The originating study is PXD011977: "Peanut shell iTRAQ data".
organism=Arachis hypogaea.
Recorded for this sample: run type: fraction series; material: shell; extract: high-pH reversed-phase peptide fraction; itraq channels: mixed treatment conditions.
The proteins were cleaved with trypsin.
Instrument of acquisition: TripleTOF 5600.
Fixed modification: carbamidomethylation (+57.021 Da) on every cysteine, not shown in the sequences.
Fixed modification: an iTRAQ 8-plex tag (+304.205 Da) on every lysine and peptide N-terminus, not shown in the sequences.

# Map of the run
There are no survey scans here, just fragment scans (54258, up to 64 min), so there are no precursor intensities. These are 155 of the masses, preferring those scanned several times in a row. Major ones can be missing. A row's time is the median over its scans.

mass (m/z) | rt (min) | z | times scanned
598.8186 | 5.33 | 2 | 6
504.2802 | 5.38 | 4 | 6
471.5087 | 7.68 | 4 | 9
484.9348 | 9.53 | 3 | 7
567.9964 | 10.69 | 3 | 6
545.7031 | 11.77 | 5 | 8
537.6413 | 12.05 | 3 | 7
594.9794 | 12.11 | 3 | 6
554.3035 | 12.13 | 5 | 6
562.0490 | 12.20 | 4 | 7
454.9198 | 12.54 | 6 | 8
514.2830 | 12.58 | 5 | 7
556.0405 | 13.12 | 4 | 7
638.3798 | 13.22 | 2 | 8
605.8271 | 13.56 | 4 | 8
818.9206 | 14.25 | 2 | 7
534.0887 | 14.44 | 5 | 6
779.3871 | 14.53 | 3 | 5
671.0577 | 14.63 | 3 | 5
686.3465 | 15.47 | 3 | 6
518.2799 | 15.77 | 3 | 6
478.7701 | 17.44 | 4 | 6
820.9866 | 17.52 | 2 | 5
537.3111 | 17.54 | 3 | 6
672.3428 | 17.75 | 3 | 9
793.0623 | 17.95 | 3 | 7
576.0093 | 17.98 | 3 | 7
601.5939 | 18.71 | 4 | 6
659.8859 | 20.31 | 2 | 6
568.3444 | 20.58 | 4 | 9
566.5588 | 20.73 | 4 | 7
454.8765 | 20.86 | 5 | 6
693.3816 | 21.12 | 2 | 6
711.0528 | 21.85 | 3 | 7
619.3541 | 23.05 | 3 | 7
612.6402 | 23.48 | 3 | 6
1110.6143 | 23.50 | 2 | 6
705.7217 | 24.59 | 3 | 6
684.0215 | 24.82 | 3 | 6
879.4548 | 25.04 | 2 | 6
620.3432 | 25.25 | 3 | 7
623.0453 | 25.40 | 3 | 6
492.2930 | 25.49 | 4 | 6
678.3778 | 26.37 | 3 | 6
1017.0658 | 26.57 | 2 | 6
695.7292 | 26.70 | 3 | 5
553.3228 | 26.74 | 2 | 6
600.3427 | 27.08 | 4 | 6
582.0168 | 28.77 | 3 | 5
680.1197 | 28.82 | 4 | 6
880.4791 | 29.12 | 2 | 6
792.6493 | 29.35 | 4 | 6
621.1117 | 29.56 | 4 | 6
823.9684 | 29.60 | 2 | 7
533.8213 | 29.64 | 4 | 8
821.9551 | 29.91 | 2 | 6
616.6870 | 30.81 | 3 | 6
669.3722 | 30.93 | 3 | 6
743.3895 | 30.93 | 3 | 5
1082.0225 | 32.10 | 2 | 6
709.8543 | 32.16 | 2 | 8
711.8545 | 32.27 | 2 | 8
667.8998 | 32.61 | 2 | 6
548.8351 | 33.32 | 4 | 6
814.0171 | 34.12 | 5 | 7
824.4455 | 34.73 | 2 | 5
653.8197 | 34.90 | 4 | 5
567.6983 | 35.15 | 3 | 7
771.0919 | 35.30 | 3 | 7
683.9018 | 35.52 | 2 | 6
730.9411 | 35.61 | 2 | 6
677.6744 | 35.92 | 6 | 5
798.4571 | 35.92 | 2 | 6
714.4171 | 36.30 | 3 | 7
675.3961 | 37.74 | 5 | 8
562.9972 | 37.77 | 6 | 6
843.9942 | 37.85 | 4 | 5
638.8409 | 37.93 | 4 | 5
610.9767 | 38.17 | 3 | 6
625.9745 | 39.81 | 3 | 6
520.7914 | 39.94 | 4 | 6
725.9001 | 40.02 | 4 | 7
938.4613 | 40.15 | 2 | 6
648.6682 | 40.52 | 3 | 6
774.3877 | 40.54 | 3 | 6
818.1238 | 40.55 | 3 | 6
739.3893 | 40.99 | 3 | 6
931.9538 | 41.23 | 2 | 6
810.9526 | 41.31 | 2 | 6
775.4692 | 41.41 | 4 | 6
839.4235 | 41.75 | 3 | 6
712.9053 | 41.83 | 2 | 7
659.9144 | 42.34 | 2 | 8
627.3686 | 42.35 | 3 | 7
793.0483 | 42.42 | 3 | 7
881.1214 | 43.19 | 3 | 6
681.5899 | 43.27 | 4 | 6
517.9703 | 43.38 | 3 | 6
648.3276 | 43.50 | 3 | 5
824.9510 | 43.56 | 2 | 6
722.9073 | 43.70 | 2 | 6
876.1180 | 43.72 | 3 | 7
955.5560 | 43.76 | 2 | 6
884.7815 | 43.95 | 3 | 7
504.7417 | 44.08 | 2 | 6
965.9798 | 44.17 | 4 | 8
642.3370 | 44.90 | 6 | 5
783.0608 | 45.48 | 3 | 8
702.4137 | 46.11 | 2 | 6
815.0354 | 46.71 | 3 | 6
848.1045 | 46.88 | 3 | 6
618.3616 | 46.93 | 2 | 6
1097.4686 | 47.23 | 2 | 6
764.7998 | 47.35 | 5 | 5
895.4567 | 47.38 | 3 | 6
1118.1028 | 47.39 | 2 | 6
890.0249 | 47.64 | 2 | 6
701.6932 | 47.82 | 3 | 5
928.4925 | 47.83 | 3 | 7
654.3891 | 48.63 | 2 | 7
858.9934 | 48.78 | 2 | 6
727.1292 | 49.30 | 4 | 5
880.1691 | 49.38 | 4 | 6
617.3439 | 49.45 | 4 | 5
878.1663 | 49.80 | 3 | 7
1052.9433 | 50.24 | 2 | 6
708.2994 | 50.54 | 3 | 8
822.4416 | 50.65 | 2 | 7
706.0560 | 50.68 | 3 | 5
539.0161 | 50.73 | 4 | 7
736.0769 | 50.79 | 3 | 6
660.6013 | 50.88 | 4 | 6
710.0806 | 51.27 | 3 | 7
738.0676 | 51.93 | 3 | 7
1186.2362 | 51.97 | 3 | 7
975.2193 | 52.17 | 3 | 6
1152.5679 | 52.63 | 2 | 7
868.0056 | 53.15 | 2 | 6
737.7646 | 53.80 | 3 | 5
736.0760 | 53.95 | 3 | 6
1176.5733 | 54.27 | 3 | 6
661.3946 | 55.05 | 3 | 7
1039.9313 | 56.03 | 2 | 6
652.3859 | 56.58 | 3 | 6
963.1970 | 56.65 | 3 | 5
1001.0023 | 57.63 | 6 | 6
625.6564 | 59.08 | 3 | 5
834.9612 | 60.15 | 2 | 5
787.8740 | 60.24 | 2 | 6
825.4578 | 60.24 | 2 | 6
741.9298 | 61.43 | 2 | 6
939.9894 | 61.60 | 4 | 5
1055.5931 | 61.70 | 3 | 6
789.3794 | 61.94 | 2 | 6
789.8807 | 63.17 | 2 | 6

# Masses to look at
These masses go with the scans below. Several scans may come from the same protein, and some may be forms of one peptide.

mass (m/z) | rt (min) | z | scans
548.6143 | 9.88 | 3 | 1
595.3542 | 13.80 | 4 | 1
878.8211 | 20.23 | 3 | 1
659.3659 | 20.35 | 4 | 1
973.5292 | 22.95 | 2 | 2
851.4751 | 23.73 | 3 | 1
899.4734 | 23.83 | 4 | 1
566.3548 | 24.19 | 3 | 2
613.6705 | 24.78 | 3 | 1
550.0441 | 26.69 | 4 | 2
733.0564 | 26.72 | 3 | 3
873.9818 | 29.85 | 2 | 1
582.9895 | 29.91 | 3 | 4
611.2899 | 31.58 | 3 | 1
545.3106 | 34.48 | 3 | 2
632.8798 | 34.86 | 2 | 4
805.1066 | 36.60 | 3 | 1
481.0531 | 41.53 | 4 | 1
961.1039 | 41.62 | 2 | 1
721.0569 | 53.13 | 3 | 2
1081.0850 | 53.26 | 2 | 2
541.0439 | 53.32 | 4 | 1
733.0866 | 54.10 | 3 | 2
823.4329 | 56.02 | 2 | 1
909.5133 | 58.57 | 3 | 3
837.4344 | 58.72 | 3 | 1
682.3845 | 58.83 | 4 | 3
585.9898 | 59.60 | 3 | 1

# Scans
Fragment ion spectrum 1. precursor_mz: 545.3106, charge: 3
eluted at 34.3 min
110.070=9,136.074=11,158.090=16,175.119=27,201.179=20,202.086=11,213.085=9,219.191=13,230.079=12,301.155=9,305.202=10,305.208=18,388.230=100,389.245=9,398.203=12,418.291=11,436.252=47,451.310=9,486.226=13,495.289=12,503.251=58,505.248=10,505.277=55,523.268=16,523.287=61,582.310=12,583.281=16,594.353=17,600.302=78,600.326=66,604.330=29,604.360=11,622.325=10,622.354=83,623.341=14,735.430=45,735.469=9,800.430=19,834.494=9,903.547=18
Leading candidate: MSVLVALP[Oxidation]DGGVR (0.95)
Ion assignments:
110.070=9 <?>,136.074=11 <?>,158.090=16 <y1-NH3>,175.119=27 <y1>,201.179=20 <?>,202.086=11 <?>,213.085=9 <?>,219.191=13 <?>,230.079=12 <int. DGG>,301.155=9 <?>,305.202=10 <?>,305.208=18 <?>,388.230=100 <y4>,389.245=9 <?>,398.203=12 <?>,418.291=11 <?>,436.252=47 <b1>,451.310=9 <?>,486.226=13 <y5-NH3>,495.289=12 <a2>,503.251=58 <y5>,505.248=10 <?>,505.277=55 <b2-H2O>,523.268=16 <?>,523.287=61 <b2>,582.310=12 <?>,583.281=16 <?>,594.353=17 <a3>,600.302=78 <?>,600.326=66 <?>,604.330=29 <?>,604.360=11 <?>,622.325=10 <?>,622.354=83 <b3>,623.341=14 <?>,735.430=45 <b4>,735.469=9 <?>,800.430=19 <y8>,834.494=9 <b5>,903.547=18 <?>

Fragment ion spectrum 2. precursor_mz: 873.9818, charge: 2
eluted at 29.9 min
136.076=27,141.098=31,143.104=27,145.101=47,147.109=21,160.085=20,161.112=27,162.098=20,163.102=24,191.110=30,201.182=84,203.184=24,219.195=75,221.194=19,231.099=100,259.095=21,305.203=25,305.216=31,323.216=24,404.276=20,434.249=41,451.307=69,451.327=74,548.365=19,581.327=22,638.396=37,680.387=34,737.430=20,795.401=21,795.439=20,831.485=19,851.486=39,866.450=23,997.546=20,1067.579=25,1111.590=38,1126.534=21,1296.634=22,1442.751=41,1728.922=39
Leading candidate: EFVDAMEAVK (0.99)
Ion assignments:
136.076=27 <?>,141.098=31 <?>,143.104=27 <?>,145.101=47 <?>,147.109=21 <?>,160.085=20 <?>,161.112=27 <?>,162.098=20 <?>,163.102=24 <?>,191.110=30 <?>,201.182=84 <?>,203.184=24 <?>,219.195=75 <?>,221.194=19 <?>,231.099=100 <?>,259.095=21 <?>,305.203=25 <?>,305.216=31 <?>,323.216=24 <?>,404.276=20 <?>,434.249=41 <b1>,451.307=69 <?>,451.327=74 <y1>,548.365=19 <?>,581.327=22 <b2>,638.396=37 <?>,680.387=34 <b3>,737.430=20 <?>,795.401=21 <b4>,795.439=20 <?>,831.485=19 <?>,851.486=39 <?>,866.450=23 <b5>,997.546=20 <?>,1067.579=25 <y7>,1111.590=38 <?>,1126.534=21 <b7>,1296.634=22 <b9>,1442.751=41 <?>,1728.922=39 <?>

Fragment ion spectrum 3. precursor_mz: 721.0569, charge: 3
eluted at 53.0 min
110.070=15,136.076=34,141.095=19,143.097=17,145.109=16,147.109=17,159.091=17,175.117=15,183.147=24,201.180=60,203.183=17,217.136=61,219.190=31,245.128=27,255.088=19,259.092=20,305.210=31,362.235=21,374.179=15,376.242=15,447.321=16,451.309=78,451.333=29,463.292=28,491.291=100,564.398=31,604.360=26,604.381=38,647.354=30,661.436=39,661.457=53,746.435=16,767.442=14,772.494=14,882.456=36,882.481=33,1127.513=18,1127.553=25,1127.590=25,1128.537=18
Leading candidate: WIYDMNPFEPLK (0.99)
Ion assignments:
110.070=15 <?>,136.076=34 <immonium Y>,141.095=19 <?>,143.097=17 <?>,145.109=16 <?>,147.109=17 <?>,159.091=17 <immonium W>,175.117=15 <?>,183.147=24 <?>,201.180=60 <?>,203.183=17 <?>,217.136=61 <?>,219.190=31 <?>,245.128=27 <?>,255.088=19 <?>,259.092=20 <?>,305.210=31 <?>,362.235=21 <?>,374.179=15 <?>,376.242=15 <?>,447.321=16 <?>,451.309=78 <?>,451.333=29 <?>,463.292=28 <a1>,491.291=100 <b1>,564.398=31 <y2>,604.360=26 <?>,604.381=38 <b2>,647.354=30 <?>,661.436=39 <?>,661.457=53 <y3>,746.435=16 <?>,767.442=14 <b3>,772.494=14 <y4-H2O>,882.456=36 <b4>,882.481=33 <?>,1127.513=18 <?>,1127.553=25 <b6>,1127.590=25 <?>,1128.537=18 <?>

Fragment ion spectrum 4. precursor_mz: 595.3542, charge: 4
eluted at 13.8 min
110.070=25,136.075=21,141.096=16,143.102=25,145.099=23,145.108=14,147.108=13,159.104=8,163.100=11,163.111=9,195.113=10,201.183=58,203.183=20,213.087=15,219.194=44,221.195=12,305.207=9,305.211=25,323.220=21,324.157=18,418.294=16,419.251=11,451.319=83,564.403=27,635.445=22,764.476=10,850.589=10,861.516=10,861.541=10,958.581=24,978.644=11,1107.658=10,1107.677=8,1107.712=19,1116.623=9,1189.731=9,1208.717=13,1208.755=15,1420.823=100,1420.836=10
Leading candidate: LKQETPDPPEALK (0.99)
Ion assignments:
110.070=25 <?>,136.075=21 <?>,141.096=16 <?>,143.102=25 <?>,145.099=23 <?>,145.108=14 <?>,147.108=13 <?>,159.104=8 <?>,163.100=11 <?>,163.111=9 <?>,195.113=10 <int. PP>,201.183=58 <?>,203.183=20 <?>,213.087=15 <int. PD>,219.194=44 <?>,221.195=12 <?>,305.207=9 <?>,305.211=25 <whole tag>,323.220=21 <?>,324.157=18 <int. PPE>,418.294=16 <b1>,419.251=11 <?>,451.319=83 <y1>,564.403=27 <y2>,635.445=22 <y3>,764.476=10 <y4>,850.589=10 <b2>,861.516=10 <?>,861.541=10 <y5>,958.581=24 <y6>,978.644=11 <b3>,1107.658=10 <?>,1107.677=8 <?>,1107.712=19 <b4>,1116.623=9 <?>,1189.731=9 <?>,1208.717=13 <?>,1208.755=15 <b5>,1420.823=100 <b7>,1420.836=10 <?>

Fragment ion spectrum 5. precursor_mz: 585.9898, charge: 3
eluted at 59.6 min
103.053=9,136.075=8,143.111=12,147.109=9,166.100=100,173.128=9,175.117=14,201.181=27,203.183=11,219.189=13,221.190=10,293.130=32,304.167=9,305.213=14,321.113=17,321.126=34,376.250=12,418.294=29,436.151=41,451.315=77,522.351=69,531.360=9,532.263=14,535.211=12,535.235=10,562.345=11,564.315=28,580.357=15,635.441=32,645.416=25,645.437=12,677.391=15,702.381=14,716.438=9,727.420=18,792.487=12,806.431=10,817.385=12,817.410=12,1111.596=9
Leading candidate: LLNFFDGLVEER (0.50) / LINFFDGLVEER (0.50)
The I/L forms fit the peaks equally well.
Ion assignments (best match):
103.053=9 <?>,136.075=8 <?>,143.111=12 <?>,147.109=9 <?>,166.100=100 <?>,173.128=9 <?>,175.117=14 <y1>,201.181=27 <?>,203.183=11 <?>,219.189=13 <?>,221.190=10 <?>,293.130=32 <?>,304.167=9 <y2>,305.213=14 <whole tag>,321.113=17 <?>,321.126=34 <?>,376.250=12 <?>,418.294=29 <b1>,436.151=41 <?>,451.315=77 <?>,522.351=69 <?>,531.360=9 <?>,532.263=14 <y4>,535.211=12 <?>,535.235=10 <?>,562.345=11 <?>,564.315=28 <?>,580.357=15 <?>,635.441=32 <?>,645.416=25 <b3>,645.437=12 <?>,677.391=15 <?>,702.381=14 <y6>,716.438=9 <?>,727.420=18 <?>,792.487=12 <b4>,806.431=10 <?>,817.385=12 <?>,817.410=12 <y7>,1111.596=9 <b7>

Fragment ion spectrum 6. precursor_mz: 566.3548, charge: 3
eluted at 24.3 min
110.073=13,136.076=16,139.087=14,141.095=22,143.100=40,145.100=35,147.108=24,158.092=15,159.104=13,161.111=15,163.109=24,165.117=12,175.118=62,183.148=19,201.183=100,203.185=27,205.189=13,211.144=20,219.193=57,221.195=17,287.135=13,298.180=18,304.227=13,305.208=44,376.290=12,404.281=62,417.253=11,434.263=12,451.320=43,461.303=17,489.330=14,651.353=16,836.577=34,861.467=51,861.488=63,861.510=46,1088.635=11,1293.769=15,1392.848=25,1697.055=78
Leading candidate: VKPLSFLER (0.99)
Ion assignments:
110.073=13 <?>,136.076=16 <?>,139.087=14 <?>,141.095=22 <?>,143.100=40 <?>,145.100=35 <?>,147.108=24 <?>,158.092=15 <y1-NH3>,159.104=13 <?>,161.111=15 <?>,163.109=24 <?>,165.117=12 <?>,175.118=62 <y1>,183.148=19 <?>,201.183=100 <?>,203.185=27 <?>,205.189=13 <?>,211.144=20 <?>,219.193=57 <?>,221.195=17 <?>,287.135=13 <y2-NH3>,298.180=18 <?>,304.227=13 <?>,305.208=44 <?>,376.290=12 <a1>,404.281=62 <b1>,417.253=11 <y3>,434.263=12 <?>,451.320=43 <?>,461.303=17 <?>,489.330=14 <?>,651.353=16 <y5>,836.577=34 <b2>,861.467=51 <?>,861.488=63 <y7>,861.510=46 <?>,1088.635=11 <?>,1293.769=15 <y8>,1392.848=25 <?>,1697.055=78 <precursor>

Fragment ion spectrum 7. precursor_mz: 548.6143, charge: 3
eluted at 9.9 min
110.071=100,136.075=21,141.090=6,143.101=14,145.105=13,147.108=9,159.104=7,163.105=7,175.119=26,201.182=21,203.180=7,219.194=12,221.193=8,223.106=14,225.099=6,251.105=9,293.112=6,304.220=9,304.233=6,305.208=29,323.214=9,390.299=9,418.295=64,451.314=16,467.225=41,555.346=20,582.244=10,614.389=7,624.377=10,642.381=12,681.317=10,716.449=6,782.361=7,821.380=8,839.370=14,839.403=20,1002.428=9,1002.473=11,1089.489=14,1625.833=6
Leading candidate: IHSYGTVDYER (0.99)
Ion assignments:
110.071=100 <immonium H>,136.075=21 <immonium Y>,141.090=6 <?>,143.101=14 <?>,145.105=13 <?>,147.108=9 <?>,159.104=7 <?>,163.105=7 <?>,175.119=26 <y1>,201.182=21 <?>,203.180=7 <?>,219.194=12 <?>,221.193=8 <?>,223.106=14 <?>,225.099=6 <int. HS>,251.105=9 <?>,293.112=6 <int. YE>,304.220=9 <?>,304.233=6 <?>,305.208=29 <?>,323.214=9 <?>,390.299=9 <a1>,418.295=64 <b1>,451.314=16 <?>,467.225=41 <y3>,555.346=20 <b2>,582.244=10 <y4>,614.389=7 <a3>,624.377=10 <b3-H2O>,642.381=12 <b3>,681.317=10 <y5>,716.449=6 <?>,782.361=7 <y6>,821.380=8 <y7-H2O>,839.370=14 <?>,839.403=20 <y7>,1002.428=9 <?>,1002.473=11 <?>,1089.489=14 <y9>,1625.833=6 <?>

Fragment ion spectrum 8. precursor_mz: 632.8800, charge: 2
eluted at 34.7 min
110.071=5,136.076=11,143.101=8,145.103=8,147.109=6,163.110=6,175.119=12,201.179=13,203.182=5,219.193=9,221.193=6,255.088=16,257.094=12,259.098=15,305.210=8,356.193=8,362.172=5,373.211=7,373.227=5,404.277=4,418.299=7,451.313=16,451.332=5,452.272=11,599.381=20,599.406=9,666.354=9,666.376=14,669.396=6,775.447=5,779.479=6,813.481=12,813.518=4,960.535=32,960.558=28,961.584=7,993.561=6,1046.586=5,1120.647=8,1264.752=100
Leading candidate: FVDLLPTR (0.90)
Ion assignments:
110.071=5 <?>,136.076=11 <?>,143.101=8 <?>,145.103=8 <?>,147.109=6 <?>,163.110=6 <?>,175.119=12 <y1>,201.179=13 <?>,203.182=5 <?>,219.193=9 <?>,221.193=6 <?>,255.088=16 <?>,257.094=12 <?>,259.098=15 <?>,305.210=8 <whole tag>,356.193=8 <y3-NH3>,362.172=5 <?>,373.211=7 <?>,373.227=5 <?>,404.277=4 <?>,418.299=7 <?>,451.313=16 <?>,451.332=5 <?>,452.272=11 <?>,599.381=20 <y5>,599.406=9 <?>,666.354=9 <?>,666.376=14 <b3>,669.396=6 <?>,775.447=5 <?>,779.479=6 <?>,813.481=12 <y7>,813.518=4 <?>,960.535=32 <?>,960.558=28 <?>,961.584=7 <?>,993.561=6 <?>,1046.586=5 <?>,1120.647=8 <?>,1264.752=100 <precursor>

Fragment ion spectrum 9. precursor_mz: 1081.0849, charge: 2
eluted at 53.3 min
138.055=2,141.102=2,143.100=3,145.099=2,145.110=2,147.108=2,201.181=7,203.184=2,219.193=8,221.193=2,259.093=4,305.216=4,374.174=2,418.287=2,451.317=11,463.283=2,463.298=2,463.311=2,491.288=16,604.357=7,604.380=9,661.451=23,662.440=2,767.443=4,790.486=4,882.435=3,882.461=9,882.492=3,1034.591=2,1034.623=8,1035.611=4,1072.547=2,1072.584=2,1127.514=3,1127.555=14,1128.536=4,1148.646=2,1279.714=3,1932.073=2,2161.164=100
The same neutral mass as scan 3, in a different charge state and at about the same time. Recurring here: scan 3's b1, b2, b3, b4, b6 and y3.
Leading candidate: WIYDMNPFEPLK (0.99)
Ion assignments:
138.055=2 <?>,141.102=2 <?>,143.100=3 <?>,145.099=2 <?>,145.110=2 <?>,147.108=2 <?>,201.181=7 <?>,203.184=2 <?>,219.193=8 <?>,221.193=2 <?>,259.093=4 <?>,305.216=4 <?>,374.174=2 <?>,418.287=2 <?>,451.317=11 <y1>,463.283=2 <?>,463.298=2 <a1>,463.311=2 <?>,491.288=16 <b1>,604.357=7 <?>,604.380=9 <b2>,661.451=23 <y3>,662.440=2 <?>,767.443=4 <b3>,790.486=4 <y4>,882.435=3 <?>,882.461=9 <b4>,882.492=3 <?>,1034.591=2 <?>,1034.623=8 <y6>,1035.611=4 <?>,1072.547=2 <?>,1072.584=2 <precursor-NH3²⁺>,1127.514=3 <?>,1127.555=14 <b6>,1128.536=4 <?>,1148.646=2 <y7>,1279.714=3 <y8>,1932.073=2 <?>,2161.164=100 <precursor>

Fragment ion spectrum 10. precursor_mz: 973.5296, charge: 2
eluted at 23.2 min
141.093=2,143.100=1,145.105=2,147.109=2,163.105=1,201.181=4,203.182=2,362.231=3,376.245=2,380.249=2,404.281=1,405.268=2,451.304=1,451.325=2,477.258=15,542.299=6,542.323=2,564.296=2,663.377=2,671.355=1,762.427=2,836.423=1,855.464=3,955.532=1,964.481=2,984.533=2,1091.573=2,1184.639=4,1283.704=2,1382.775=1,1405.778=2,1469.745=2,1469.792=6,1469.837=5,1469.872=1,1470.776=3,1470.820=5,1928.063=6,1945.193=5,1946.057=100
Leading candidate: GN[Deamidated]SVVTVEALEPVNRG (0.99)
Ion assignments:
141.093=2 <?>,143.100=1 <?>,145.105=2 <?>,147.109=2 <?>,163.105=1 <?>,201.181=4 <?>,203.182=2 <?>,362.231=3 <b1>,376.245=2 <?>,380.249=2 <?>,404.281=1 <?>,405.268=2 <?>,451.304=1 <?>,451.325=2 <?>,477.258=15 <b2>,542.299=6 <y5>,542.323=2 <?>,564.296=2 <b3>,663.377=2 <?>,671.355=1 <y6>,762.427=2 <b5>,836.423=1 <?>,855.464=3 <y8>,955.532=1 <?>,964.481=2 <?>,984.533=2 <?>,1091.573=2 <b8>,1184.639=4 <y11>,1283.704=2 <y12>,1382.775=1 <y13>,1405.778=2 <?>,1469.745=2 <?>,1469.792=6 <y14>,1469.837=5 <?>,1469.872=1 <?>,1470.776=3 <?>,1470.820=5 <?>,1928.063=6 <?>,1945.193=5 <?>,1946.057=100 <?>

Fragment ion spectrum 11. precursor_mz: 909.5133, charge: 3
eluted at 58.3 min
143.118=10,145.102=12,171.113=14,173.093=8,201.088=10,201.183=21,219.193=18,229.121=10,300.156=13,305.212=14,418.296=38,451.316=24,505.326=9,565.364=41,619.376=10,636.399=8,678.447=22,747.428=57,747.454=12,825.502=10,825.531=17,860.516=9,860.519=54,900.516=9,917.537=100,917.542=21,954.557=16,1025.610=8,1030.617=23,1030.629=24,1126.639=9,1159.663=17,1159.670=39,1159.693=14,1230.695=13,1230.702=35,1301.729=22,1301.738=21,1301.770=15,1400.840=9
Leading candidate: LSNQLGLEAAVEATAEFLNK (0.99)
Ion assignments:
143.118=10 <int. LG-CO>,145.102=12 <?>,171.113=14 <int. LG>,173.093=8 <int. AT>,201.088=10 <int. EA>,201.183=21 <?>,219.193=18 <?>,229.121=10 <?>,300.156=13 <int. GLE>,305.212=14 <whole tag>,418.296=38 <b1>,451.316=24 <y1>,505.326=9 <b2>,565.364=41 <y2>,619.376=10 <b3>,636.399=8 <?>,678.447=22 <y3>,747.428=57 <b4>,747.454=12 <?>,825.502=10 <y4>,825.531=17 <?>,860.516=9 <b5>,860.519=54 <?>,900.516=9 <b6-NH3>,917.537=100 <b6>,917.542=21 <?>,954.557=16 <y5>,1025.610=8 <y6>,1030.617=23 <b7>,1030.629=24 <?>,1126.639=9 <y7>,1159.663=17 <b8>,1159.670=39 <?>,1159.693=14 <?>,1230.695=13 <?>,1230.702=35 <b9>,1301.729=22 <?>,1301.738=21 <b10>,1301.770=15 <?>,1400.840=9 <?>

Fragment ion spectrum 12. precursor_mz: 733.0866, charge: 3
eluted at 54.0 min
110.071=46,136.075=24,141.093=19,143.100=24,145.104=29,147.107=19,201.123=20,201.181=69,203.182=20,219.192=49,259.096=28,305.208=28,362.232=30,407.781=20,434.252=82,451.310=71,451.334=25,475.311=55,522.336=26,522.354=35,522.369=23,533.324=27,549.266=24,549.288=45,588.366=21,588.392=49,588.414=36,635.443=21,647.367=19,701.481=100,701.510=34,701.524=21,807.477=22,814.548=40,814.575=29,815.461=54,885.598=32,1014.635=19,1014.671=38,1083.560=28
Leading candidate: GLLLLAEMSSAGN[Deamidated]LAK (0.85)
Ion assignments:
110.071=46 <?>,136.075=24 <?>,141.093=19 <?>,143.100=24 <?>,145.104=29 <?>,147.107=19 <?>,201.123=20 <?>,201.181=69 <?>,203.182=20 <?>,219.192=49 <?>,259.096=28 <?>,305.208=28 <whole tag>,362.232=30 <b1>,407.781=20 <?>,434.252=82 <?>,451.310=71 <y1>,451.334=25 <?>,475.311=55 <b2>,522.336=26 <?>,522.354=35 <y2>,522.369=23 <?>,533.324=27 <?>,549.266=24 <?>,549.288=45 <?>,588.366=21 <?>,588.392=49 <b3>,588.414=36 <?>,635.443=21 <y3>,647.367=19 <?>,701.481=100 <b4>,701.510=34 <?>,701.524=21 <?>,807.477=22 <y5>,814.548=40 <?>,814.575=29 <b5>,815.461=54 <?>,885.598=32 <b6>,1014.635=19 <b7>,1014.671=38 <?>,1083.560=28 <?>

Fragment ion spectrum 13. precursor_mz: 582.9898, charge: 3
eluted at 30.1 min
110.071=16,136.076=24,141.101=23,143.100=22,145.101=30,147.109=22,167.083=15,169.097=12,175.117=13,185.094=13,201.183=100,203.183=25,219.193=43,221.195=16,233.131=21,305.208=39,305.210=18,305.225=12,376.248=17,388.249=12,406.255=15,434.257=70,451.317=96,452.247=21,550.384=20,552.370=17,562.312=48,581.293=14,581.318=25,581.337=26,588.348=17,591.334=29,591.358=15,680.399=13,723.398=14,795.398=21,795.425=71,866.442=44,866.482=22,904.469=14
Same neutral mass as scan 2, in a different charge state and at about the same time. Shared peaks include scan 2's b1, b2, b3, b5 and y1.
Leading candidate: EFVDAMEAVK (0.99)
Ion assignments:
110.071=16 <?>,136.076=24 <?>,141.101=23 <?>,143.100=22 <?>,145.101=30 <?>,147.109=22 <?>,167.083=15 <?>,169.097=12 <?>,175.117=13 <?>,185.094=13 <?>,201.183=100 <?>,203.183=25 <?>,219.193=43 <?>,221.195=16 <?>,233.131=21 <?>,305.208=39 <?>,305.210=18 <whole tag>,305.225=12 <?>,376.248=17 <?>,388.249=12 <?>,406.255=15 <a1>,434.257=70 <b1>,451.317=96 <y1>,452.247=21 <?>,550.384=20 <y2>,552.370=17 <?>,562.312=48 <?>,581.293=14 <?>,581.318=25 <b2>,581.337=26 <?>,588.348=17 <?>,591.334=29 <?>,591.358=15 <?>,680.399=13 <b3>,723.398=14 <?>,795.398=21 <?>,795.425=71 <b4>,866.442=44 <b5>,866.482=22 <?>,904.469=14 <?>

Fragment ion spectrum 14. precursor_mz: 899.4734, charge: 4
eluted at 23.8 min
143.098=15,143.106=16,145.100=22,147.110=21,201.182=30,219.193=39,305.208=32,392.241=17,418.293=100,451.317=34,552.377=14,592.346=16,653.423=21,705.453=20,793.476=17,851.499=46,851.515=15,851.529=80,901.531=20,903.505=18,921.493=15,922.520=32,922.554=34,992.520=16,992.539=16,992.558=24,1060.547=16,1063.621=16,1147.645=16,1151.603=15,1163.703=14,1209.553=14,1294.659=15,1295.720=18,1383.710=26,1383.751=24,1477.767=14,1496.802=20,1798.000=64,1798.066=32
Leading candidate: SSLISEAATEPSPSPEQGN[Deamidated]GSVAAVAPTTTK picked at isotope +1 (0.85)
Ion assignments:
143.098=15 <?>,143.106=16 <?>,145.100=22 <?>,147.110=21 <?>,201.182=30 <?>,219.193=39 <?>,305.208=32 <?>,392.241=17 <b1>,418.293=100 <?>,451.317=34 <y1>,552.377=14 <?>,592.346=16 <?>,653.423=21 <y3>,705.453=20 <b4>,793.476=17 <?>,851.499=46 <?>,851.515=15 <y5>,851.529=80 <?>,901.531=20 <?>,903.505=18 <b6-H2O>,921.493=15 <?>,922.520=32 <?>,922.554=34 <y6>,992.520=16 <?>,992.539=16 <?>,992.558=24 <b7>,1060.547=16 <?>,1063.621=16 <?>,1147.645=16 <?>,1151.603=15 <?>,1163.703=14 <y9>,1209.553=14 <?>,1294.659=15 <?>,1295.720=18 <?>,1383.710=26 <?>,1383.751=24 <?>,1477.767=14 <b12>,1496.802=20 <?>,1798.000=64 <?>,1798.066=32 <?>

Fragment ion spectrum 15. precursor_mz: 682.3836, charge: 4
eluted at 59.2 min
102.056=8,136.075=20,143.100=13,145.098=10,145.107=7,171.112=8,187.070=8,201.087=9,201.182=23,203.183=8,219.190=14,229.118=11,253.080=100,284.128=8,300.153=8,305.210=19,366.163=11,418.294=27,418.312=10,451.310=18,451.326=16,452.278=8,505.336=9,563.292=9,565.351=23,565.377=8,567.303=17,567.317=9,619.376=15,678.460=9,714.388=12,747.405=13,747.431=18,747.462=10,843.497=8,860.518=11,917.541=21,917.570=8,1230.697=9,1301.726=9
The same neutral mass as scan 11, at another charge. Recurring here: that scan's b3, b4, b5, b6, b9, b10, y1 and y2.
Leading candidate: LSNQLGLEAAVEATAEFLNK (0.99)
Ion assignments:
102.056=8 <immonium E>,136.075=20 <?>,143.100=13 <?>,145.098=10 <?>,145.107=7 <?>,171.112=8 <?>,187.070=8 <?>,201.087=9 <?>,201.182=23 <?>,203.183=8 <?>,219.190=14 <?>,229.118=11 <?>,253.080=100 <?>,284.128=8 <?>,300.153=8 <?>,305.210=19 <?>,366.163=11 <?>,418.294=27 <b1>,418.312=10 <?>,451.310=18 <?>,451.326=16 <y1>,452.278=8 <?>,505.336=9 <b2>,563.292=9 <?>,565.351=23 <y2>,565.377=8 <?>,567.303=17 <?>,567.317=9 <?>,619.376=15 <b3>,678.460=9 <?>,714.388=12 <?>,747.405=13 <?>,747.431=18 <b4>,747.462=10 <?>,843.497=8 <b5-NH3>,860.518=11 <b5>,917.541=21 <b6>,917.570=8 <?>,1230.697=9 <b9>,1301.726=9 <b10>

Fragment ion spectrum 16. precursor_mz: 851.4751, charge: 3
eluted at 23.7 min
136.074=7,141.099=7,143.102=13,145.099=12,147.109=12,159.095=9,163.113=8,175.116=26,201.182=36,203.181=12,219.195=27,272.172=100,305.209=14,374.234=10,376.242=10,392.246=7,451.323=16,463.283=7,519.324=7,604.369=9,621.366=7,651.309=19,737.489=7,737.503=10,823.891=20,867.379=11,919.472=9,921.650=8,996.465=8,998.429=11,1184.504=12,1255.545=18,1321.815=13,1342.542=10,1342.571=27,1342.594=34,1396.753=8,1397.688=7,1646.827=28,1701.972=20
Leading candidate: KLAVSVDEGISEESIDPR (0.90)
Ion assignments:
136.074=7 <?>,141.099=7 <?>,143.102=13 <?>,145.099=12 <?>,147.109=12 <?>,159.095=9 <?>,163.113=8 <?>,175.116=26 <y1>,201.182=36 <?>,203.181=12 <?>,219.195=27 <?>,272.172=100 <y2>,305.209=14 <whole tag>,374.234=10 <?>,376.242=10 <?>,392.246=7 <?>,451.323=16 <?>,463.283=7 <?>,519.324=7 <?>,604.369=9 <?>,621.366=7 <?>,651.309=19 <?>,737.489=7 <?>,737.503=10 <b1>,823.891=20 <?>,867.379=11 <?>,919.472=9 <?>,921.650=8 <?>,996.465=8 <?>,998.429=11 <?>,1184.504=12 <?>,1255.545=18 <?>,1321.815=13 <b7>,1342.542=10 <?>,1342.571=27 <?>,1342.594=34 <?>,1396.753=8 <?>,1397.688=7 <?>,1646.827=28 <?>,1701.972=20 <?>

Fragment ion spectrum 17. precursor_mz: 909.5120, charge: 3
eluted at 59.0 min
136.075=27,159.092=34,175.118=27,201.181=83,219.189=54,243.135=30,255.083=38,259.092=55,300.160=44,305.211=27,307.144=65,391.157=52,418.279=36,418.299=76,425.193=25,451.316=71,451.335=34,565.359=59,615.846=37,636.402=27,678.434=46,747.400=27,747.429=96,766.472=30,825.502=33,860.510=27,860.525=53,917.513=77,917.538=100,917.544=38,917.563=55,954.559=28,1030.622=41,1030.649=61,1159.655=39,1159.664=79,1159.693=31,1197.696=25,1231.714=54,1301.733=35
Same precursor as scan 11. The peaks in common include scan 11's b7, b8, b10, y1, y2, y3, y4 and y5.
Leading candidate: LSNQLGLEAAVEATAEFLNK (0.99)
Ion assignments:
136.075=27 <?>,159.092=34 <?>,175.118=27 <?>,201.181=83 <?>,219.189=54 <?>,243.135=30 <?>,255.083=38 <?>,259.092=55 <?>,300.160=44 <?>,305.211=27 <whole tag>,307.144=65 <?>,391.157=52 <?>,418.279=36 <?>,418.299=76 <b1>,425.193=25 <?>,451.316=71 <y1>,451.335=34 <?>,565.359=59 <y2>,615.846=37 <?>,636.402=27 <?>,678.434=46 <y3>,747.400=27 <?>,747.429=96 <b4>,766.472=30 <?>,825.502=33 <y4>,860.510=27 <b5>,860.525=53 <?>,917.513=77 <?>,917.538=100 <b6>,917.544=38 <?>,917.563=55 <?>,954.559=28 <y5>,1030.622=41 <b7>,1030.649=61 <?>,1159.655=39 <?>,1159.664=79 <b8>,1159.693=31 <?>,1197.696=25 <y8>,1231.714=54 <?>,1301.733=35 <b10>

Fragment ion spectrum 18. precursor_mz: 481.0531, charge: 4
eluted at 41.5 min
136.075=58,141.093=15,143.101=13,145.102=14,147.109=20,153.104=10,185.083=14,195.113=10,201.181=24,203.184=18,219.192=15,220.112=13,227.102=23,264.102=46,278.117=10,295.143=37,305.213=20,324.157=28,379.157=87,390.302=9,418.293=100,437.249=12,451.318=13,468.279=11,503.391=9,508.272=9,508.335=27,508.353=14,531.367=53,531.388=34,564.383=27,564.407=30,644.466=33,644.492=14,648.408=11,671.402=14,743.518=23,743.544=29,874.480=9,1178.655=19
Leading candidate: LLIVPPELAYGK (0.99)
Ion assignments:
136.075=58 <immonium Y>,141.093=15 <?>,143.101=13 <?>,145.102=14 <?>,147.109=20 <?>,153.104=10 <?>,185.083=14 <?>,195.113=10 <?>,201.181=24 <?>,203.184=18 <?>,219.192=15 <?>,220.112=13 <?>,227.102=23 <?>,264.102=46 <?>,278.117=10 <?>,295.143=37 <?>,305.213=20 <whole tag>,324.157=28 <int. PPE>,379.157=87 <?>,390.302=9 <a1>,418.293=100 <b1>,437.249=12 <?>,451.318=13 <y1>,468.279=11 <?>,503.391=9 <a2>,508.272=9 <int. PPELA>,508.335=27 <y2>,508.353=14 <?>,531.367=53 <?>,531.388=34 <b2>,564.383=27 <?>,564.407=30 <?>,644.466=33 <b3>,644.492=14 <?>,648.408=11 <?>,671.402=14 <y3>,743.518=23 <?>,743.544=29 <b4>,874.480=9 <?>,1178.655=19 <y8>

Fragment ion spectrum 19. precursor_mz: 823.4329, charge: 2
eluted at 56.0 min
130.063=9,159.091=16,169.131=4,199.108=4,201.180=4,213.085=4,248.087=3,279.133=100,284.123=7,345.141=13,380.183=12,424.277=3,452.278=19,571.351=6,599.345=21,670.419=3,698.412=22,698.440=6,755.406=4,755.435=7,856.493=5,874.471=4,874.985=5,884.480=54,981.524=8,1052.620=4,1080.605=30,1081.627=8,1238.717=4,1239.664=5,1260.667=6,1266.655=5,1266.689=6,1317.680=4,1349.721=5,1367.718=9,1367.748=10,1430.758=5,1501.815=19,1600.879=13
Leading candidate: FFVGEPVWTPY (0.99)
Ion assignments:
130.063=9 <?>,159.091=16 <immonium W>,169.131=4 <?>,199.108=4 <int. TP>,201.180=4 <?>,213.085=4 <?>,248.087=3 <?>,279.133=100 <y2>,284.123=7 <int. GEP>,345.141=13 <?>,380.183=12 <y3>,424.277=3 <a1>,452.278=19 <b1>,571.351=6 <a2>,599.345=21 <b2>,670.419=3 <a3>,698.412=22 <b3>,698.440=6 <?>,755.406=4 <?>,755.435=7 <b4>,856.493=5 <?>,874.471=4 <?>,874.985=5 <?>,884.480=54 <b5>,981.524=8 <b6>,1052.620=4 <?>,1080.605=30 <b7>,1081.627=8 <?>,1238.717=4 <?>,1239.664=5 <?>,1260.667=6 <?>,1266.655=5 <?>,1266.689=6 <b8>,1317.680=4 <?>,1349.721=5 <b9-H2O>,1367.718=9 <b9>,1367.748=10 <?>,1430.758=5 <?>,1501.815=19 <?>,1600.879=13 <?>

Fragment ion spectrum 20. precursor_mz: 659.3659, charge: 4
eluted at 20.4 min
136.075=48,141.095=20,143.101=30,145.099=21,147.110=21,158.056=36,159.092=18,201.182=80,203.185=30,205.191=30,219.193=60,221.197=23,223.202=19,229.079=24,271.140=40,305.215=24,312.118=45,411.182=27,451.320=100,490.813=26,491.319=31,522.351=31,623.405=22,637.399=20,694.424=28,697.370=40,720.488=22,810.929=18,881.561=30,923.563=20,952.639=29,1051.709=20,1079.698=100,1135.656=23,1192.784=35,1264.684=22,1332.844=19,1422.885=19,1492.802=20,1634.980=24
Leading candidate: GKEPDEEVQIYTWK (0.99)
Ion assignments:
136.075=48 <immonium Y>,141.095=20 <?>,143.101=30 <?>,145.099=21 <?>,147.110=21 <?>,158.056=36 <?>,159.092=18 <immonium W>,201.182=80 <?>,203.185=30 <?>,205.191=30 <?>,219.193=60 <?>,221.197=23 <?>,223.202=19 <?>,229.079=24 <?>,271.140=40 <?>,305.215=24 <?>,312.118=45 <?>,411.182=27 <?>,451.320=100 <y1>,490.813=26 <?>,491.319=31 <?>,522.351=31 <?>,623.405=22 <?>,637.399=20 <y2>,694.424=28 <?>,697.370=40 <b7²⁺>,720.488=22 <?>,810.929=18 <b9²⁺>,881.561=30 <?>,923.563=20 <b3>,952.639=29 <?>,1051.709=20 <?>,1079.698=100 <?>,1135.656=23 <b5>,1192.784=35 <?>,1264.684=22 <b6>,1332.844=19 <?>,1422.885=19 <?>,1492.802=20 <b8>,1634.980=24 <?>

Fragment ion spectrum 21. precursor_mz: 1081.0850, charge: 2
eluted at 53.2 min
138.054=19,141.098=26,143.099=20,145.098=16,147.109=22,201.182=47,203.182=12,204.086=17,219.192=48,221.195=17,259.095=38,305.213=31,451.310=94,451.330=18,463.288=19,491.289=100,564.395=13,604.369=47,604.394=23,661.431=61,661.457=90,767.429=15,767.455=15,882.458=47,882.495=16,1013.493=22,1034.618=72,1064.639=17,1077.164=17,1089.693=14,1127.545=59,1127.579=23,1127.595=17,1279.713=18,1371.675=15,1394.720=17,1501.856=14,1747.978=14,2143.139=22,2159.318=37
Same precursor as scan 9 and at about the same time. Recurring here: that scan's b2, b3, b4, b6, y1, y3, y6 and y8.
Leading candidate: WIYDMNPFEPLK (0.99)
Ion assignments:
138.054=19 <?>,141.098=26 <?>,143.099=20 <?>,145.098=16 <?>,147.109=22 <?>,201.182=47 <?>,203.182=12 <?>,204.086=17 <?>,219.192=48 <?>,221.195=17 <?>,259.095=38 <?>,305.213=31 <whole tag>,451.310=94 <y1>,451.330=18 <?>,463.288=19 <a1>,491.289=100 <b1>,564.395=13 <y2>,604.369=47 <b2>,604.394=23 <?>,661.431=61 <?>,661.457=90 <y3>,767.429=15 <b3>,767.455=15 <?>,882.458=47 <b4>,882.495=16 <?>,1013.493=22 <b5>,1034.618=72 <y6>,1064.639=17 <?>,1077.164=17 <?>,1089.693=14 <?>,1127.545=59 <b6>,1127.579=23 <?>,1127.595=17 <?>,1279.713=18 <y8>,1371.675=15 <b8>,1394.720=17 <y9>,1501.856=14 <?>,1747.978=14 <?>,2143.139=22 <?>,2159.318=37 <?>

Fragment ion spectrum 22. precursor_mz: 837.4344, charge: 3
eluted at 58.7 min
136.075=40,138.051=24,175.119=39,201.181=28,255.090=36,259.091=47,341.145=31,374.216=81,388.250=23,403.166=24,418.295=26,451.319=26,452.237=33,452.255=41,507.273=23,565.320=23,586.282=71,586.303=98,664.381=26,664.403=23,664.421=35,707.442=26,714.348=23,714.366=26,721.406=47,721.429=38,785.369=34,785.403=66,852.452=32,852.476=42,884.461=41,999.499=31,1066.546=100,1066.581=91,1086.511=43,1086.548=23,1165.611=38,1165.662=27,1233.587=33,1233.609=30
Leading candidate: no confident match

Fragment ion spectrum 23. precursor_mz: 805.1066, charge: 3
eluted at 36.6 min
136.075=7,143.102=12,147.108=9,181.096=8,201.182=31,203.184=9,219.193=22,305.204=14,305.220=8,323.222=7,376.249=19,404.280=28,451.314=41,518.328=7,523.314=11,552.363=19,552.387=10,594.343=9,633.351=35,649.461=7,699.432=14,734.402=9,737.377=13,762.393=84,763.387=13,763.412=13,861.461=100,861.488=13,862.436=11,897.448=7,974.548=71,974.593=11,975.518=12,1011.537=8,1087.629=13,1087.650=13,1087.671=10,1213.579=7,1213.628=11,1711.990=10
Leading candidate: not identified

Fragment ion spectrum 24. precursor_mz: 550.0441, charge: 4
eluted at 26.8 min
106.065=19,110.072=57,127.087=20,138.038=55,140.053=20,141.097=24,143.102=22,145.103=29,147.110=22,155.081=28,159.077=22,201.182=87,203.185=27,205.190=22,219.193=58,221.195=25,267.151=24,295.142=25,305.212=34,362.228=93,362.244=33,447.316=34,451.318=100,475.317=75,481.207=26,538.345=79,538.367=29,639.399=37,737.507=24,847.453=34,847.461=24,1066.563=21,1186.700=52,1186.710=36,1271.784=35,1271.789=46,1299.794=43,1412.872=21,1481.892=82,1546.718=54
Leading candidate: GIVDFDDHLDDISK (0.90)
Ion assignments:
106.065=19 <?>,110.072=57 <immonium H>,127.087=20 <?>,138.038=55 <?>,140.053=20 <?>,141.097=24 <?>,143.102=22 <?>,145.103=29 <?>,147.110=22 <?>,155.081=28 <?>,159.077=22 <?>,201.182=87 <?>,203.185=27 <?>,205.190=22 <?>,219.193=58 <?>,221.195=25 <?>,267.151=24 <?>,295.142=25 <?>,305.212=34 <whole tag>,362.228=93 <b1>,362.244=33 <?>,447.316=34 <a2>,451.318=100 <y1>,475.317=75 <b2>,481.207=26 <?>,538.345=79 <y2>,538.367=29 <?>,639.399=37 <?>,737.507=24 <?>,847.453=34 <?>,847.461=24 <?>,1066.563=21 <?>,1186.700=52 <?>,1186.710=36 <?>,1271.784=35 <?>,1271.789=46 <?>,1299.794=43 <?>,1412.872=21 <?>,1481.892=82 <?>,1546.718=54 <b11>

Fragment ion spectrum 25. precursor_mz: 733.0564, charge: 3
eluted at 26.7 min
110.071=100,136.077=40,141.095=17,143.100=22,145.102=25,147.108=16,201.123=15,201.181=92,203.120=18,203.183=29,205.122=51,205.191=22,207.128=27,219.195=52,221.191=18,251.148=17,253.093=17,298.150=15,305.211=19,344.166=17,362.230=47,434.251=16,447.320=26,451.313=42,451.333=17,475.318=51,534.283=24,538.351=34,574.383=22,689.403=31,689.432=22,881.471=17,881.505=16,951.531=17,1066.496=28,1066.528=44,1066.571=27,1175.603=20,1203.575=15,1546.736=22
The same neutral mass as scan 24, at another charge and at about the same time. The peaks in common include that scan's b1, b2, b11, y1 and y2.
Leading candidate: GIVDFDDHLDDISK (0.99)
Ion assignments:
110.071=100 <immonium H>,136.077=40 <?>,141.095=17 <?>,143.100=22 <?>,145.102=25 <?>,147.108=16 <?>,201.123=15 <?>,201.181=92 <?>,203.120=18 <?>,203.183=29 <?>,205.122=51 <?>,205.191=22 <?>,207.128=27 <?>,219.195=52 <?>,221.191=18 <?>,251.148=17 <?>,253.093=17 <?>,298.150=15 <?>,305.211=19 <whole tag>,344.166=17 <?>,362.230=47 <b1>,434.251=16 <?>,447.320=26 <a2>,451.313=42 <y1>,451.333=17 <?>,475.318=51 <b2>,534.283=24 <?>,538.351=34 <y2>,574.383=22 <b3>,689.403=31 <b4>,689.432=22 <?>,881.471=17 <?>,881.505=16 <y5>,951.531=17 <?>,1066.496=28 <?>,1066.528=44 <b7>,1066.571=27 <?>,1175.603=20 <?>,1203.575=15 <b8>,1546.736=22 <b11>

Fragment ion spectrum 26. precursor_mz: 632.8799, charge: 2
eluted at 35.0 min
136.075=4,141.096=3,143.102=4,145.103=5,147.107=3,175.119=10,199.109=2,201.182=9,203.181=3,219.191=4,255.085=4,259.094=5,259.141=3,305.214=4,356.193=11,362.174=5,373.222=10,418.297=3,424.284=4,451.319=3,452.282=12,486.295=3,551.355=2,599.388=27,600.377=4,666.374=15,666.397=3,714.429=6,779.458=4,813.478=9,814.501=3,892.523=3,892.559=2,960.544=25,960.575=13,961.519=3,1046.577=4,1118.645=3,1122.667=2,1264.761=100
Same precursor as scan 8 and at about the same time. Recurring here: that scan's b3, y1, y5 and y7.
Leading candidate: FVDLLPTR (0.99)
Ion assignments:
136.075=4 <?>,141.096=3 <?>,143.102=4 <?>,145.103=5 <?>,147.107=3 <?>,175.119=10 <y1>,199.109=2 <?>,201.182=9 <?>,203.181=3 <?>,219.191=4 <?>,255.085=4 <?>,259.094=5 <?>,259.141=3 <y2-NH3>,305.214=4 <whole tag>,356.193=11 <y3-NH3>,362.174=5 <?>,373.222=10 <y3>,418.297=3 <?>,424.284=4 <a1>,451.319=3 <?>,452.282=12 <b1>,486.295=3 <y4>,551.355=2 <b2>,599.388=27 <y5>,600.377=4 <?>,666.374=15 <b3>,666.397=3 <?>,714.429=6 <y6>,779.458=4 <b4>,813.478=9 <y7>,814.501=3 <?>,892.523=3 <?>,892.559=2 <b5>,960.544=25 <?>,960.575=13 <?>,961.519=3 <?>,1046.577=4 <?>,1118.645=3 <?>,1122.667=2 <?>,1264.761=100 <precursor>

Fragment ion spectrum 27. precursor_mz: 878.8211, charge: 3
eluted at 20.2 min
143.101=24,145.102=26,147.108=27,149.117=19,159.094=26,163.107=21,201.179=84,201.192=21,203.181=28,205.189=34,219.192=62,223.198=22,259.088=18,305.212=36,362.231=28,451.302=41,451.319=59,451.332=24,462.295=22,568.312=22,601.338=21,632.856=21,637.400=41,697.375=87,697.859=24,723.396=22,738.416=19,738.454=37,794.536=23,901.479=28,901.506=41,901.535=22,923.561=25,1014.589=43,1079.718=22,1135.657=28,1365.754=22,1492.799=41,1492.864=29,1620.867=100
Same neutral mass as scan 20, in a different charge state and at about the same time. Shared peaks include scan 20's b3, b5, b7²⁺, b8, y1 and y2.
Leading candidate: GKEPDEEVQIYTWK (0.99)
Ion assignments:
143.101=24 <?>,145.102=26 <?>,147.108=27 <?>,149.117=19 <?>,159.094=26 <immonium W>,163.107=21 <?>,201.179=84 <?>,201.192=21 <?>,203.181=28 <?>,205.189=34 <?>,219.192=62 <?>,223.198=22 <?>,259.088=18 <?>,305.212=36 <whole tag>,362.231=28 <b1>,451.302=41 <?>,451.319=59 <y1>,451.332=24 <?>,462.295=22 <b3²⁺>,568.312=22 <?>,601.338=21 <?>,632.856=21 <b6²⁺>,637.400=41 <y2>,697.375=87 <b7²⁺>,697.859=24 <?>,723.396=22 <?>,738.416=19 <?>,738.454=37 <y3>,794.536=23 <b2>,901.479=28 <?>,901.506=41 <y4>,901.535=22 <?>,923.561=25 <b3>,1014.589=43 <y5>,1079.718=22 <?>,1135.657=28 <b5>,1365.754=22 <?>,1492.799=41 <b8>,1492.864=29 <?>,1620.867=100 <b9>

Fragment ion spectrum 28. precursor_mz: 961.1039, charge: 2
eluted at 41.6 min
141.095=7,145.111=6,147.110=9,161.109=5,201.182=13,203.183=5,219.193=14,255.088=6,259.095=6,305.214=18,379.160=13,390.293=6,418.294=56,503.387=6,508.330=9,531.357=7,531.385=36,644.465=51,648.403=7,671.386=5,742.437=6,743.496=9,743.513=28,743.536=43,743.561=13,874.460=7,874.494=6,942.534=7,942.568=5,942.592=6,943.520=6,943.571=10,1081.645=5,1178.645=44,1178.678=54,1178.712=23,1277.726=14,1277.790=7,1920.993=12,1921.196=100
The same neutral mass as scan 18, at another charge and at about the same time. The peaks in common include scan 18's b1, b2, b3, b4, y2 and y8.
Leading candidate: LLIVPPELAYGK (0.99)
Ion assignments:
141.095=7 <?>,145.111=6 <?>,147.110=9 <?>,161.109=5 <?>,201.182=13 <?>,203.183=5 <?>,219.193=14 <?>,255.088=6 <?>,259.095=6 <?>,305.214=18 <whole tag>,379.160=13 <?>,390.293=6 <?>,418.294=56 <b1>,503.387=6 <a2>,508.330=9 <y2>,531.357=7 <?>,531.385=36 <b2>,644.465=51 <b3>,648.403=7 <?>,671.386=5 <?>,742.437=6 <y4>,743.496=9 <?>,743.513=28 <?>,743.536=43 <b4>,743.561=13 <?>,874.460=7 <?>,874.494=6 <?>,942.534=7 <?>,942.568=5 <?>,942.592=6 <?>,943.520=6 <?>,943.571=10 <?>,1081.645=5 <?>,1178.645=44 <?>,1178.678=54 <y8>,1178.712=23 <?>,1277.726=14 <y9>,1277.790=7 <?>,1920.993=12 <?>,1921.196=100 <precursor>

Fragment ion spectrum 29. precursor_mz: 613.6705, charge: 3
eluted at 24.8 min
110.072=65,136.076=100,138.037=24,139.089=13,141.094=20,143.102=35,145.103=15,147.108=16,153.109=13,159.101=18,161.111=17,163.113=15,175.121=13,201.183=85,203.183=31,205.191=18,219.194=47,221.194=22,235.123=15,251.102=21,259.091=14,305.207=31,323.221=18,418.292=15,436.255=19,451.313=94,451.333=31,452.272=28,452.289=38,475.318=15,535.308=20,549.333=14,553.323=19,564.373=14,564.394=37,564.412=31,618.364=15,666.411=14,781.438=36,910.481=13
Leading candidate: FTLDESN[Deamidated]YIK (0.75) / FTLDESNYIK picked at isotope +1 (0.20)
The extra dalton could be deamidation or an isotope peak.
Ion assignments (best match):
110.072=65 <?>,136.076=100 <immonium Y>,138.037=24 <?>,139.089=13 <?>,141.094=20 <?>,143.102=35 <?>,145.103=15 <?>,147.108=16 <?>,153.109=13 <?>,159.101=18 <?>,161.111=17 <?>,163.113=15 <?>,175.121=13 <?>,201.183=85 <?>,203.183=31 <?>,205.191=18 <?>,219.194=47 <?>,221.194=22 <?>,235.123=15 <?>,251.102=21 <?>,259.091=14 <?>,305.207=31 <?>,323.221=18 <?>,418.292=15 <?>,436.255=19 <?>,451.313=94 <y1>,451.333=31 <?>,452.272=28 <?>,452.289=38 <b1>,475.318=15 <?>,535.308=20 <b2-H2O>,549.333=14 <?>,553.323=19 <b2>,564.373=14 <?>,564.394=37 <y2>,564.412=31 <?>,618.364=15 <?>,666.411=14 <b3>,781.438=36 <b4>,910.481=13 <b5>

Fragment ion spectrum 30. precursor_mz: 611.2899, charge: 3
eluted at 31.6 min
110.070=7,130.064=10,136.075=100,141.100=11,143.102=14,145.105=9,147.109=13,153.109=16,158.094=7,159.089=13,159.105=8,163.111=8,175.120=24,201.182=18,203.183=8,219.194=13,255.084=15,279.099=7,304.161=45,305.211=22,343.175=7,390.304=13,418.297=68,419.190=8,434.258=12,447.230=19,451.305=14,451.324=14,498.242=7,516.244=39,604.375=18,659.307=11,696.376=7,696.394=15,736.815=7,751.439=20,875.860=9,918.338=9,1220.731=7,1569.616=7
Leading candidate: IWFYGDDDPN[Deamidated]ER (0.99)
Ion assignments:
110.070=7 <?>,130.064=10 <?>,136.075=100 <immonium Y>,141.100=11 <?>,143.102=14 <?>,145.105=9 <?>,147.109=13 <?>,153.109=16 <?>,158.094=7 <y1-NH3>,159.089=13 <immonium W>,159.105=8 <?>,163.111=8 <?>,175.120=24 <y1>,201.182=18 <?>,203.183=8 <?>,219.194=13 <?>,255.084=15 <?>,279.099=7 <?>,304.161=45 <y2>,305.211=22 <whole tag>,343.175=7 <?>,390.304=13 <a1>,418.297=68 <b1>,419.190=8 <y3>,434.258=12 <?>,447.230=19 <?>,451.305=14 <?>,451.324=14 <?>,498.242=7 <?>,516.244=39 <y4>,604.375=18 <b2>,659.307=11 <?>,696.376=7 <?>,696.394=15 <?>,736.815=7 <?>,751.439=20 <b3>,875.860=9 <?>,918.338=9 <y8>,1220.731=7 <?>,1569.616=7 <?>

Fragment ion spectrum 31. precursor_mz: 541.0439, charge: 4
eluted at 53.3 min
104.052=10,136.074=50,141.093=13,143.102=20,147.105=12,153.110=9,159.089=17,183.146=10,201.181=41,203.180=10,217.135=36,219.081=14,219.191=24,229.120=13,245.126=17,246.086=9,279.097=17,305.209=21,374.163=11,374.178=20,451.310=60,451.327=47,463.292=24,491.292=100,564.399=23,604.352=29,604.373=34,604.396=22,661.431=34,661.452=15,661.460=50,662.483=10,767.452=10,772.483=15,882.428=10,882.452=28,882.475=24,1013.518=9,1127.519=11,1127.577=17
Same neutral mass as scan 3, at another charge and at about the same time. The peaks in common include scan 3's b1, b2, b3, b4, y2 and y3.
Leading candidate: WIYDMNPFEPLK (0.99)
Ion assignments:
104.052=10 <immonium M>,136.074=50 <immonium Y>,141.093=13 <?>,143.102=20 <?>,147.105=12 <?>,153.110=9 <?>,159.089=17 <immonium W>,183.146=10 <?>,201.181=41 <?>,203.180=10 <?>,217.135=36 <int. PF-CO>,219.081=14 <?>,219.191=24 <?>,229.120=13 <?>,245.126=17 <int. PF>,246.086=9 <?>,279.097=17 <int. YD>,305.209=21 <whole tag>,374.163=11 <?>,374.178=20 <?>,451.310=60 <y1>,451.327=47 <?>,463.292=24 <a1>,491.292=100 <b1>,564.399=23 <y2>,604.352=29 <?>,604.373=34 <b2>,604.396=22 <?>,661.431=34 <?>,661.452=15 <y3>,661.460=50 <?>,662.483=10 <?>,767.452=10 <b3>,772.483=15 <y4-H2O>,882.428=10 <?>,882.452=28 <?>,882.475=24 <b4>,1013.518=9 <b5>,1127.519=11 <?>,1127.577=17 <?>

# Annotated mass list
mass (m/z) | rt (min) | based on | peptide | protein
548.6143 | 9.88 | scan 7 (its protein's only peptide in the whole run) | IHSYGTVDYER | Pentatricopeptide repeat-containing protein (A0A445C8C8) (rests on one peptide)
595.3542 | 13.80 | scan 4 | LKQETPDPPEALK | Presequence protease 1/mitochondrial (A0A444XKJ4)
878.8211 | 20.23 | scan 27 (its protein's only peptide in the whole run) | GKEPDEEVQIYTWK | 18 kDa Sin3-associated polypeptide (A0A445E8Z9) (rests on one peptide)
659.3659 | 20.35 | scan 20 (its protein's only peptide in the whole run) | GKEPDEEVQIYTWK | 18 kDa Sin3-associated polypeptide (A0A445E8Z9) (rests on one peptide)
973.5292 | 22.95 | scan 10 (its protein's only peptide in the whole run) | GN[Deamidated]SVVTVEALEPVNRG | Small nuclear ribonucleoprotein G (A0A445CWU1) (rests on one peptide)
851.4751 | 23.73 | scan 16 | KLAVSVDEGISEESIDPR | Calcium-transporting ATPase (A0A444YHK9)
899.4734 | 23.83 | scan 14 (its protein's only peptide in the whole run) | SSLISEAATEPSPSPEQGN[Deamidated]GSVAAVAPTTTK picked at isotope +1 | Lil3 protein (A0A444WUB3) (rests on one peptide)
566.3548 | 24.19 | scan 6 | VKPLSFLER | Uridine 5'-monophosphate synthase (A0A444ZLZ9)
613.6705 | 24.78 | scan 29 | FTLDESN[Deamidated]YIK (uncertain) | Acireductone dioxygenase (A0A444XVW9)
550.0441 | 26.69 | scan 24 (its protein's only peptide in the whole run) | GIVDFDDHLDDISK | MPN domain-containing protein (A0A445C2Z7) (rests on one peptide)
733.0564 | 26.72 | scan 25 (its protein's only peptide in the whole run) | GIVDFDDHLDDISK | MPN domain-containing protein (A0A445C2Z7) (rests on one peptide)
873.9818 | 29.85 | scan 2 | EFVDAMEAVK | Presequence protease 1/mitochondrial (A0A444XKJ4)
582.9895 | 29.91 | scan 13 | EFVDAMEAVK | Presequence protease 1/mitochondrial (A0A444XKJ4)
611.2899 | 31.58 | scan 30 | IWFYGDDDPN[Deamidated]ER | Presequence protease 1/mitochondrial (A0A444XKJ4)
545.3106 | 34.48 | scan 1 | MSVLVALP[Oxidation]DGGVR | Calcium-transporting ATPase (A0A444YHK9)
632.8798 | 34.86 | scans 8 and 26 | FVDLLPTR | Presequence protease 1/mitochondrial (A0A444XKJ4)
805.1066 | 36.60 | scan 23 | not assigned | -
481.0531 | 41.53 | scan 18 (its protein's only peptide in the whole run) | LLIVPPELAYGK | peptidylprolyl isomerase (A0A445E752) (rests on one peptide)
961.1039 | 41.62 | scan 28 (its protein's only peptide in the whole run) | LLIVPPELAYGK | peptidylprolyl isomerase (A0A445E752) (rests on one peptide)
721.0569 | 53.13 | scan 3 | WIYDMNPFEPLK | Presequence protease 1/mitochondrial (A0A444XKJ4)
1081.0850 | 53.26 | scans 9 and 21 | WIYDMNPFEPLK | Presequence protease 1/mitochondrial (A0A444XKJ4)
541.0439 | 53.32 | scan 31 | WIYDMNPFEPLK | Presequence protease 1/mitochondrial (A0A444XKJ4)
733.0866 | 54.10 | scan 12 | GLLLLAEMSSAGN[Deamidated]LAK | Uridine 5'-monophosphate synthase (A0A444ZLZ9)
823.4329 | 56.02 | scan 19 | FFVGEPVWTPY | Acireductone dioxygenase (A0A444XVW9)
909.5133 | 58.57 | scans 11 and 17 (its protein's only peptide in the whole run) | LSNQLGLEAAVEATAEFLNK | pyruvate decarboxylase (A0A445DF95) (rests on one peptide)
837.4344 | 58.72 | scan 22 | not assigned | -
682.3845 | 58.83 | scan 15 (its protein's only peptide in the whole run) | LSNQLGLEAAVEATAEFLNK | pyruvate decarboxylase (A0A445DF95) (rests on one peptide)
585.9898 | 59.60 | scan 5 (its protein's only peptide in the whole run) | LLNFFDGLVEER (I or L uncertain) | Cytochrome P450 (A0A445E9H8) (rests on one peptide)

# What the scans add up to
- Scans 1 and 16: 2 peptides of Calcium-transporting ATPase (Ahy_B06g080286, A0A444YHK9). These scans cover residues 375-392 and 811-823 of its 1285 residues.
- Scans 2, 3, 4, 8, 9, 13, 21, 26, 30 and 31: 5 peptides of Presequence protease 1/mitochondrial (Ahy_B09g096399, A0A444XKJ4). These scans cover residues 327-338, 520-531, 613-625, 869-876 and 1045-1054 of its 1085 residues.
- Scans 6 and 12: 2 peptides of Uridine 5'-monophosphate synthase (Ahy_B04g071909, A0A444ZLZ9). These scans cover residues 260-268 and 401-416 of its 521 residues.
- Scans 19 and 29: 2 peptides of Acireductone dioxygenase (Ahy_B09g100162, A0A444XVW9). These scans cover residues 560-569 and 573-583 of its 614 residues.